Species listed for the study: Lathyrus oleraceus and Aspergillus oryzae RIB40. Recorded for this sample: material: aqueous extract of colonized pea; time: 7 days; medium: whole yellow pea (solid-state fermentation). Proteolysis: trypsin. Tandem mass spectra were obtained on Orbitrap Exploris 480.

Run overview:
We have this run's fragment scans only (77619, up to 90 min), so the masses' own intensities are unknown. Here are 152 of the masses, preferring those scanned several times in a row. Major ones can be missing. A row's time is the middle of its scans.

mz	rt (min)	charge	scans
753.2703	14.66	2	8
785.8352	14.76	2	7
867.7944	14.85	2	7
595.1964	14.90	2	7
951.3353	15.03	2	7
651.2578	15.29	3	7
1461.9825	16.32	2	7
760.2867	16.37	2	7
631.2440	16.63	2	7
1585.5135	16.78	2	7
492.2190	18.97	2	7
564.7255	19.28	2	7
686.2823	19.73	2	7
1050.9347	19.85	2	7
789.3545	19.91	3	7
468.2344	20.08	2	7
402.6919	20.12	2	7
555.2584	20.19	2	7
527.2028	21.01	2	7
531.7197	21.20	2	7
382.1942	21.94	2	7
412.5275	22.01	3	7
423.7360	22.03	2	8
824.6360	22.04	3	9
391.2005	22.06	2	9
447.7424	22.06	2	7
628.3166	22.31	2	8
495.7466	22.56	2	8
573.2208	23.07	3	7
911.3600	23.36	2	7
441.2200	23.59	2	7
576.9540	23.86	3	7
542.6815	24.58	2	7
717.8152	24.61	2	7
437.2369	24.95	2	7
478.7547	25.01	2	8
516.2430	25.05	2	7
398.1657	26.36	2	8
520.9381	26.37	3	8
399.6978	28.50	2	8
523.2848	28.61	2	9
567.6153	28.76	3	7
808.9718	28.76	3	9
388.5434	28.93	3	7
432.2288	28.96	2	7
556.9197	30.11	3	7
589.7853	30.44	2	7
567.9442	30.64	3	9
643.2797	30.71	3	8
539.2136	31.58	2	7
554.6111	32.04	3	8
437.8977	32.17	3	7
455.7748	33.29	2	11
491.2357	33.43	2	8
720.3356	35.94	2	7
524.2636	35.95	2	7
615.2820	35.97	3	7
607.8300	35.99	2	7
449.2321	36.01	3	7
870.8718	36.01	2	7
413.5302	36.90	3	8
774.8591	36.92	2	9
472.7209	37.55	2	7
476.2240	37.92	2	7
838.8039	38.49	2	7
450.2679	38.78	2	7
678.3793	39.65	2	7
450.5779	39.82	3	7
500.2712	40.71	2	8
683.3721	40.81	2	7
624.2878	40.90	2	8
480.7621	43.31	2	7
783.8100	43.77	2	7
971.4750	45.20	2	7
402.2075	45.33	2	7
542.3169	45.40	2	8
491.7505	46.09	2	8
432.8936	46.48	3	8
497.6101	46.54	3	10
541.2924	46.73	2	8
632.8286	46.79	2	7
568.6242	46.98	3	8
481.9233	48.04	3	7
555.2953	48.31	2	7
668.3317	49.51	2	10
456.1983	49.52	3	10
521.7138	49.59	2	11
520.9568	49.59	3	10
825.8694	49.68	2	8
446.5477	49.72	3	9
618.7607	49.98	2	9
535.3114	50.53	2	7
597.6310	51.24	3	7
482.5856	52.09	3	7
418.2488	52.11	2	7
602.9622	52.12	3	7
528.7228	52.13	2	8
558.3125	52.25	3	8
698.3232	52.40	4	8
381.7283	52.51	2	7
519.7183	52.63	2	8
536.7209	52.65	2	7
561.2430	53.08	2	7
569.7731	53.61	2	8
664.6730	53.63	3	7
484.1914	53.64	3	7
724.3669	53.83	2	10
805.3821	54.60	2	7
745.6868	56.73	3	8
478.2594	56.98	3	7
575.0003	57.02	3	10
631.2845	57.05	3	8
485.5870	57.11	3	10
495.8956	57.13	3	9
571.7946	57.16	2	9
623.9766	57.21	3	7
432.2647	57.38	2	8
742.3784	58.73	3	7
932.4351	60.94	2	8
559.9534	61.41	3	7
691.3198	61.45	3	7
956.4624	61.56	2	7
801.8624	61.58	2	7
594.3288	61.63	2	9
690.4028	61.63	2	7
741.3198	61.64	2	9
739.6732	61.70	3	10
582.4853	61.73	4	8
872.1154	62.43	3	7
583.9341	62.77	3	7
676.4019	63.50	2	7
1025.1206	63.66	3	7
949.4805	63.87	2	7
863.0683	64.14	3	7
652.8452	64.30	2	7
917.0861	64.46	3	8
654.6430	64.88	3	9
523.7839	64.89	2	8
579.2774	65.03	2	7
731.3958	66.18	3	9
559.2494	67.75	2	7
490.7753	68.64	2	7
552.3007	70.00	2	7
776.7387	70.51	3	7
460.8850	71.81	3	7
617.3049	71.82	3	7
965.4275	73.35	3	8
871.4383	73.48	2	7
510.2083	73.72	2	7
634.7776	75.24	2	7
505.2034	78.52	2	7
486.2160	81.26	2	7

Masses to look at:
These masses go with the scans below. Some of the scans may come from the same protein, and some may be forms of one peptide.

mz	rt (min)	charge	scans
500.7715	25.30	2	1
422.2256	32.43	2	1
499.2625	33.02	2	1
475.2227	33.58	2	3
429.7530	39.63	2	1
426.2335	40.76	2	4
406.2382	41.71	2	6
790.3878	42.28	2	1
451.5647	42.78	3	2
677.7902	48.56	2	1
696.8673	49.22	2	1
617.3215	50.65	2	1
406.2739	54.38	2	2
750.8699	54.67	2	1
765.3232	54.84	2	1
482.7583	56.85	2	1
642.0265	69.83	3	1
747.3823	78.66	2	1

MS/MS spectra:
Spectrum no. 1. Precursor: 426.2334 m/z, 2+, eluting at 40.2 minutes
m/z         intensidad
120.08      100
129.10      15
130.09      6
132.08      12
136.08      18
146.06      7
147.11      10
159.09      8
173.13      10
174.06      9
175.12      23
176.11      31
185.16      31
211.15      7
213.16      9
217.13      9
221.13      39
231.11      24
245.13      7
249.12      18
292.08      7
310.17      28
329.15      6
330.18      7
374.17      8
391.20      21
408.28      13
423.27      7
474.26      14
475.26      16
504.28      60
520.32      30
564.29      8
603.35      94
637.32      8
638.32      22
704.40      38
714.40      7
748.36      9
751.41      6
Fragment ions: y1 (175.12) | y3 (391.20) | y4 (504.28) | y5 (603.35) | y6 (704.40) | b2 (249.12) | y3-NH3 (374.17) | b2-H2O (231.11) | b3-H2O (330.18) | a2 (221.13) | int. VL-CO (185.16) | int. VL (213.16) | imm. F (120.08)
Candidates, best first:
  FTVLTDR | probable
Protein: alpha-glucosidase (AO090026000111, Q2UFQ9)

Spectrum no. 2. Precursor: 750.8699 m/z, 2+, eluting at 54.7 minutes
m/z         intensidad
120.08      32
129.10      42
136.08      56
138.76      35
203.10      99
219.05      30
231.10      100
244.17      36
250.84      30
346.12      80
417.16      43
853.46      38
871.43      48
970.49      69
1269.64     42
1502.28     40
Fragment ions: y2 (244.17) | y7 (871.43) | y8 (970.49) | y11 (1269.64) | b2 (231.10) | b3 (346.12) | b4 (417.16) | y1-H2O (129.10) | a2 (203.10) | imm. Y (136.08)
Candidates, best first:
  TEDAIVDVYSYPK as its M+1 isotope | secure
Protein: alpha-glucosidase (AO090026000111, Q2UFQ9)

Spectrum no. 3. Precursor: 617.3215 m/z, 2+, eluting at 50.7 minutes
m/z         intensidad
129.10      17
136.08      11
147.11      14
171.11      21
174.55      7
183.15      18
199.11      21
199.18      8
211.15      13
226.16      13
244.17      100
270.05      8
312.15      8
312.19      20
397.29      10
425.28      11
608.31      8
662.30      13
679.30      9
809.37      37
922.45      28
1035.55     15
Fragment ions: y1 (147.11) | y2 (244.17) | y6 (662.30) | y7 (809.37) | y8 (922.45) | y9 (1035.55) | b2 (199.11) | b3 (312.19) | b4 (425.28) | y1-H2O (129.10) | y2-H2O (226.16) | a2 (171.11) | a4 (397.29) | prec-H2O^2 (608.31) | int. PI-CO (183.15) | int. PI (211.15)
Candidates, best first:
  TPILFDSTDPK | secure
Protein: alpha-glucosidase (AO090026000111, Q2UFQ9)

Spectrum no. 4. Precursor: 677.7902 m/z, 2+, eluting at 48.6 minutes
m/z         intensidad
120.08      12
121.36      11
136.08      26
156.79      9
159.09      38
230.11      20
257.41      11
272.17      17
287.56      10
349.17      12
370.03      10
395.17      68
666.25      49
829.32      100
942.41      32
Fragment ions: y5 (666.25) | y6 (829.32) | y7 (942.41) | b3-H2O (395.17) | imm. Y (136.08) | imm. W (159.09)
Candidates, best first:
  EPWLYSDEC[Carbamidomethyl]R | probable
Protein: alpha-glucosidase (AO090026000111, Q2UFQ9)

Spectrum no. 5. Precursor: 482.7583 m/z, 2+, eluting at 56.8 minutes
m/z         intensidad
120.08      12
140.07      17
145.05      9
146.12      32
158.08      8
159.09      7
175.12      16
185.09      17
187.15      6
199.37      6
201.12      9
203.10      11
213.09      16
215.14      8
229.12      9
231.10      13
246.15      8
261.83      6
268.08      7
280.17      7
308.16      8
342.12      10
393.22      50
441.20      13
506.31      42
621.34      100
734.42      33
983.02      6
Fragment ions: y1 (175.12) | y2 (246.15) | y3 (393.22) | y4 (506.31) | y5 (621.34) | y6 (734.42) | b2 (231.10) | b2-H2O (213.09) | b4-H2O (441.20) | a2 (203.10) | imm. F (120.08)
Candidates, best first:
  ETIDIFAR | secure
Protein: DNA, SC012 (AO090012000157, Q2UDI8)

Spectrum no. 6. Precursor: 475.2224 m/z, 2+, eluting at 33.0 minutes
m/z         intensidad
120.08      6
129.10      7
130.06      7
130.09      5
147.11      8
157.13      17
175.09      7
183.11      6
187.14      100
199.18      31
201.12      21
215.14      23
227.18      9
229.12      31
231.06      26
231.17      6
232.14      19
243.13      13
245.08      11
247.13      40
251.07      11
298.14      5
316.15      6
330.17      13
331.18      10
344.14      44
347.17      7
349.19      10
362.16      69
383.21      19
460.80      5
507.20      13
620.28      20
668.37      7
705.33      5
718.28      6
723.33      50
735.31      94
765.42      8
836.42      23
Fragment ions: y2 (232.14) | y3 (347.17) | y4 (507.20) | y5 (620.28) | y6 (735.31) | b2 (215.14) | b3 (330.17) | y6-NH3 (718.28) | a2 (187.14)
Candidates, best first:
  TLDLC[Carbamidomethyl]DGR | secure
Protein: alpha-glucosidase (AO090026000111, Q2UFQ9)

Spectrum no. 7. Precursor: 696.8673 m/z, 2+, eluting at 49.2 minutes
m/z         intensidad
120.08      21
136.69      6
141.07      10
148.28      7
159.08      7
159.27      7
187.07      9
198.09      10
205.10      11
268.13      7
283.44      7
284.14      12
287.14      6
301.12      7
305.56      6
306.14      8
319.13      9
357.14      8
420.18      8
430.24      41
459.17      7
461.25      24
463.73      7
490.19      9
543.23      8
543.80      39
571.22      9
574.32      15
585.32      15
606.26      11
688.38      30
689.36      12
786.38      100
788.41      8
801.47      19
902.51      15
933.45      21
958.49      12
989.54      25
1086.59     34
Fragment ions: y5 (461.25) | y6 (574.32) | y7 (688.38) | y8 (801.47) | y9 (902.51) | y10 (989.54) | y11 (1086.59) | y11^2 (543.80) | b2 (205.10) | b3 (306.14) | y12-H2O^2 (585.32) | int. GT-H2O (141.07) | int. GT (159.08) | imm. F (120.08)
Candidates, best first:
  FGTPSTLNLGGTAR as its M+1 isotope | secure
Protein: alpha-glucosidase (AO090026000111, Q2UFQ9)

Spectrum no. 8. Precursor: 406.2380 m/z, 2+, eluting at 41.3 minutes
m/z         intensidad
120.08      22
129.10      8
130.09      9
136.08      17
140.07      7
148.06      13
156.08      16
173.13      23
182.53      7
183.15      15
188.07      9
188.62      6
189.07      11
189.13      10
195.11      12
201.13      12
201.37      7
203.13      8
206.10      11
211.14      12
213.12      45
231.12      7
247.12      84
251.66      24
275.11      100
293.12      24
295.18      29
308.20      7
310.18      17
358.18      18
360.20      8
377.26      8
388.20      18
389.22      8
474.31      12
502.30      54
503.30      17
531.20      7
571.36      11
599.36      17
Fragment ions: -
Candidates, best first: unidentified

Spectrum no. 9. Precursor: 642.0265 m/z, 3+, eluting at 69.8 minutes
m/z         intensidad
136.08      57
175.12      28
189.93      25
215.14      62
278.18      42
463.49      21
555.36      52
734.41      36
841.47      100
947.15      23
Fragment ions: y1 (175.12) | y5 (555.36) | y5^2 (278.18) | y12^2 (734.41) | y14^2 (841.47) | a2 (215.14) | imm. Y (136.08)
Candidates, best first:
  ELTLYRPLYGYPVLAR | probable
Protein: alpha-glucosidase (AO090026000111, Q2UFQ9)

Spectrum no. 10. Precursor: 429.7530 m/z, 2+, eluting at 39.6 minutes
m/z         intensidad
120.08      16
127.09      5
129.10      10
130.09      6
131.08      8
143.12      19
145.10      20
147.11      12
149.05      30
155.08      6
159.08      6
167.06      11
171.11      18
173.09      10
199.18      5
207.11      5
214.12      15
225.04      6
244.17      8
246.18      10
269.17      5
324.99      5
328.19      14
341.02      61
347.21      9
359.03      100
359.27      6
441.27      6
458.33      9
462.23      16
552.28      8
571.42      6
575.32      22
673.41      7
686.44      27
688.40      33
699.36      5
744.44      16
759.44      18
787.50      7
Fragment ions: y3 (347.21) | y4 (462.23) | y5 (575.32) | y6 (688.40) | y7 (759.44) | b2 (171.11) | a2 (143.12)
Candidates, best first:
  VALLDTAR | probable
Protein: DNA, SC012 (AO090012000157, Q2UDI8)

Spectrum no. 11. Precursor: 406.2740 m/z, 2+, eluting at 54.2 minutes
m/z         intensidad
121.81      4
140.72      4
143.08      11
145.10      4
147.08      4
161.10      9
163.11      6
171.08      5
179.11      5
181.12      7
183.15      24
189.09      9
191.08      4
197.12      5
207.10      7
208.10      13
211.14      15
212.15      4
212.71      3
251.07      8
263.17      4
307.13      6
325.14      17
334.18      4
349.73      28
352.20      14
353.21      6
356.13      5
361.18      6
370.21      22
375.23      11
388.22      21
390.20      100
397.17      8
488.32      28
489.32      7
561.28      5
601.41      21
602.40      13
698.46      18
Fragment ions: y3 (375.23) | y4 (488.32) | y5 (601.41) | y6 (698.46) | y6^2 (349.73) | b2 (211.14) | a2 (183.15)
Candidates, best first:
  IPLILSR | probable
Protein: alpha-glucosidase (AO090026000111, Q2UFQ9)

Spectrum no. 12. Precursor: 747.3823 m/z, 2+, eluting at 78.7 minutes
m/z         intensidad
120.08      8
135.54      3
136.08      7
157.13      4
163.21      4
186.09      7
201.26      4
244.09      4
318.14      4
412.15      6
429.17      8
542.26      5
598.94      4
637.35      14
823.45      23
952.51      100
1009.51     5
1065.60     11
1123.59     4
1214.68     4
Fragment ions: y5 (637.35) | y8 (952.51) | y9 (1065.60) | b3 (244.09) | b5 (429.17) | b6 (542.26) | b5-NH3 (412.15) | int. GQ (186.09) | imm. F (120.08)
Candidates, best first:
  AGDGQLPFAPAFFR | probable
Protein: DNA, SC012 (AO090012000157, Q2UDI8)

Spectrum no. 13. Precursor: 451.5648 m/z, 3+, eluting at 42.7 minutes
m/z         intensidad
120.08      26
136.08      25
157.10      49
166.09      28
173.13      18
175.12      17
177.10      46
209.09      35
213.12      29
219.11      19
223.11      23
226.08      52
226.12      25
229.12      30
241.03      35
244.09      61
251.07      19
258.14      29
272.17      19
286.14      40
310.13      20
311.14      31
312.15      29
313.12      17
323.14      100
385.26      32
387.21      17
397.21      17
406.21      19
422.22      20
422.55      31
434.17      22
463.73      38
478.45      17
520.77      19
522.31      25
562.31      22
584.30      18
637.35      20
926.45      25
Fragment ions: y1 (175.12) | y2 (272.17) | y3 (385.26) | y4 (522.31) | y5 (637.35) | y8 (926.45) | y8^2 (463.73) | y11^3 (422.22) | b6 (584.30) | a2 (157.10) | y11^3 isotope (422.55)
Candidates, best first:
  SPQLSAMDHIPR as its M+1 isotope | secure
Protein: alpha-glucosidase (AO090026000111, Q2UFQ9)

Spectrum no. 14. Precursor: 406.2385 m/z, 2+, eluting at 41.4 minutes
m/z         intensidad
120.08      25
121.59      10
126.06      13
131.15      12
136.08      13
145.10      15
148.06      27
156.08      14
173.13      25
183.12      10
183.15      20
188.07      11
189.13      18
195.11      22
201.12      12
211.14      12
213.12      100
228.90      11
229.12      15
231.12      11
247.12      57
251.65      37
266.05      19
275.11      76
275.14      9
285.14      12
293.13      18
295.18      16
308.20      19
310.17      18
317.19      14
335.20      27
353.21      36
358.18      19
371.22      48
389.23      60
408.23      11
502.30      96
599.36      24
Fragment ions: y2 (310.17) | b2 (211.14) | b3 (308.20) | b5 (502.30) | a2 (183.15) | imm. Y (136.08)
Candidates, best first:
  IPPPPKY | favoured
Protein: DNA, SC003 (AO090003001270, Q2UJD0), if the peptide is right

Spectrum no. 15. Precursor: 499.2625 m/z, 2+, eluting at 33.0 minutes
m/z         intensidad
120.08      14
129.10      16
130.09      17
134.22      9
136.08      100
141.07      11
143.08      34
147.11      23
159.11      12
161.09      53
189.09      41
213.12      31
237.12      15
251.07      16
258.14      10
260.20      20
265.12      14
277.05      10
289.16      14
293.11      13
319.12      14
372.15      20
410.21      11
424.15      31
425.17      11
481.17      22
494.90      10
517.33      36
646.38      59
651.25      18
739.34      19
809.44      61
Fragment ions: y1 (147.11) | y2 (260.20) | y5 (517.33) | y7 (809.44) | b2 (189.09) | y1-H2O (129.10) | y1-NH3 (130.09) | a2 (161.09) | int. TY-CO (237.12) | int. SAV (258.14) | int. TY (265.12) | int. YE (293.11) | imm. Y (136.08)
Candidates, best first:
  STYESAVLK | secure
Protein: DNA, SC012 (AO090012000157, Q2UDI8)

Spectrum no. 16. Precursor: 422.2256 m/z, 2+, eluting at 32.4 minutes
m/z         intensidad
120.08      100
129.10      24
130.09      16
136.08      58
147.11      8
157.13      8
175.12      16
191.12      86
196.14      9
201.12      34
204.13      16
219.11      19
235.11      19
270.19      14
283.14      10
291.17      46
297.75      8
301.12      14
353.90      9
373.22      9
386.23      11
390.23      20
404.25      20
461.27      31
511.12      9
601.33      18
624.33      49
Fragment ions: y1 (147.11) | y2 (204.13) | y3 (291.17) | y4 (390.23) | y5 (461.27) | y6 (624.33) | b2 (219.11) | y1-H2O (129.10) | y1-NH3 (130.09) | a2 (191.12) | int. YA (235.11) | imm. F (120.08) | imm. Y (136.08)
Candidates, best first:
  AFYAVSGK as its M+1 isotope | secure
Protein: alpha-glucosidase (AO090026000111, Q2UFQ9)

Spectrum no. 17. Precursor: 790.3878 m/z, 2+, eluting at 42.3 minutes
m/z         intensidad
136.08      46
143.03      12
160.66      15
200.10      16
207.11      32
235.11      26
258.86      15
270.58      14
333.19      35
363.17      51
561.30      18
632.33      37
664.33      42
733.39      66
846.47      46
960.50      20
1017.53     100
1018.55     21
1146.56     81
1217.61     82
Fragment ions: y3 (333.19) | y5 (561.30) | y6 (632.33) | y7 (733.39) | y8 (846.47) | y9 (960.50) | y10 (1017.53) | y11 (1146.56) | y12 (1217.61) | b2 (235.11) | b3 (363.17) | y13-H2O^2 (664.33) | a2 (207.11) | int. AQ (200.10) | imm. Y (136.08)
Candidates, best first:
  YAQAEGNLTAEVTGR | secure
Protein: alpha-glucosidase (AO090026000111, Q2UFQ9)

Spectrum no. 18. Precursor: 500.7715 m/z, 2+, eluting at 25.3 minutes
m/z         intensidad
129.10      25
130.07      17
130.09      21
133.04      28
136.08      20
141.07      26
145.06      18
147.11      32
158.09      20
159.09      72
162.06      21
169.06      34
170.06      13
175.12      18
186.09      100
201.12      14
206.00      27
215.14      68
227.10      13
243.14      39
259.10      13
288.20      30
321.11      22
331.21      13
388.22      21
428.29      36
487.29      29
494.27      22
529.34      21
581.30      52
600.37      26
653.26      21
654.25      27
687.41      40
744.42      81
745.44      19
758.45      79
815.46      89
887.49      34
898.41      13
Fragment ions: y1 (147.11) | y4 (388.22) | y5 (487.29) | y6 (600.37) | y7 (687.41) | y8 (744.42) | y9 (815.46) | b2 (186.09) | y1-H2O (129.10) | y1-NH3 (130.09) | b2-NH3 (169.06) | a2 (158.09)
Candidates, best first:
  ANAGSIVSGPK | secure
Protein: alpha-glucosidase (AO090026000111, Q2UFQ9)
Likely co-fragmented peptide: SGNYSYGVR, 2+, precursor 501.73. Ions: b2 (145.06) | y1 (175.12) | b3 (259.10) | y3 (331.21) | y4 (494.27) | y5 (581.30)

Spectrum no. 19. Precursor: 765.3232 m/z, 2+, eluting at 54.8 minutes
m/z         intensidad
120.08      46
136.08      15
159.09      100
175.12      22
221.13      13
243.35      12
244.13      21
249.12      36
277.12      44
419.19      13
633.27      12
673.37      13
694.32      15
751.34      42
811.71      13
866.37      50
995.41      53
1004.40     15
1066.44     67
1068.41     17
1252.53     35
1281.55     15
Fragment ions: y1 (175.12) | y3 (419.19) | y5 (694.32) | y6 (751.34) | y7 (866.37) | y8 (995.41) | y9 (1066.44) | y10 (1252.53) | b2 (277.12) | a2 (249.12) | imm. F (120.08) | imm. W (159.09)
Candidates, best first:
  FEWAEDGQFEDR as its M+1 isotope | secure
Protein: alpha-glucosidase (AO090026000111, Q2UFQ9)

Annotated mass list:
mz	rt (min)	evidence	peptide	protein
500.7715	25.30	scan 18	ANAGSIVSGPK	alpha-glucosidase (Q2UFQ9)
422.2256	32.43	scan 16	AFYAVSGK as its M+1 isotope	alpha-glucosidase (Q2UFQ9)
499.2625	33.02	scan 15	STYESAVLK	DNA, SC012 (Q2UDI8)
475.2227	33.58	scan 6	TLDLC[Carbamidomethyl]DGR	alpha-glucosidase (Q2UFQ9)
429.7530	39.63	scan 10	VALLDTAR	DNA, SC012 (Q2UDI8)
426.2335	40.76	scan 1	FTVLTDR	alpha-glucosidase (Q2UFQ9)
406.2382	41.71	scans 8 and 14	IPPPPKY (uncertain)	DNA, SC003 (Q2UJD0), if the peptide is right
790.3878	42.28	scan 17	YAQAEGNLTAEVTGR	alpha-glucosidase (Q2UFQ9)
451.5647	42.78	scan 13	SPQLSAMDHIPR as its M+1 isotope	alpha-glucosidase (Q2UFQ9)
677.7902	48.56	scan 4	EPWLYSDEC[Carbamidomethyl]R	alpha-glucosidase (Q2UFQ9)
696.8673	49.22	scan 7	FGTPSTLNLGGTAR as its M+1 isotope	alpha-glucosidase (Q2UFQ9)
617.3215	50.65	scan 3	TPILFDSTDPK	alpha-glucosidase (Q2UFQ9)
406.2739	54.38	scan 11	IPLILSR	alpha-glucosidase (Q2UFQ9)
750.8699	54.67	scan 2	TEDAIVDVYSYPK as its M+1 isotope	alpha-glucosidase (Q2UFQ9)
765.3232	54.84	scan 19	FEWAEDGQFEDR as its M+1 isotope	alpha-glucosidase (Q2UFQ9)
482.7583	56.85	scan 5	ETIDIFAR	DNA, SC012 (Q2UDI8)
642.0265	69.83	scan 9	ELTLYRPLYGYPVLAR	alpha-glucosidase (Q2UFQ9)
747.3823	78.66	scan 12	AGDGQLPFAPAFFR	DNA, SC012 (Q2UDI8)

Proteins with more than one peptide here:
- Scans 1, 2, 3, 4, 6, 7, 9, 11, 13, 16, 17, 18 and 19: 13 peptides of alpha-glucosidase (AO090026000111, Q2UFQ9). These scans cover residues 234-244, 247-253, 257-268, 329-350, 406-413, 532-542, 598-604, 689-698, 798-813, 875-889, 915-927 and 952-963 of its 1026 residues.
- Scans 5, 10, 12 and 15: 4 peptides of DNA, SC012 (AO090012000157, Q2UDI8). These scans cover residues 106-113, 132-145, 186-194 and 581-588 of its 693 residues.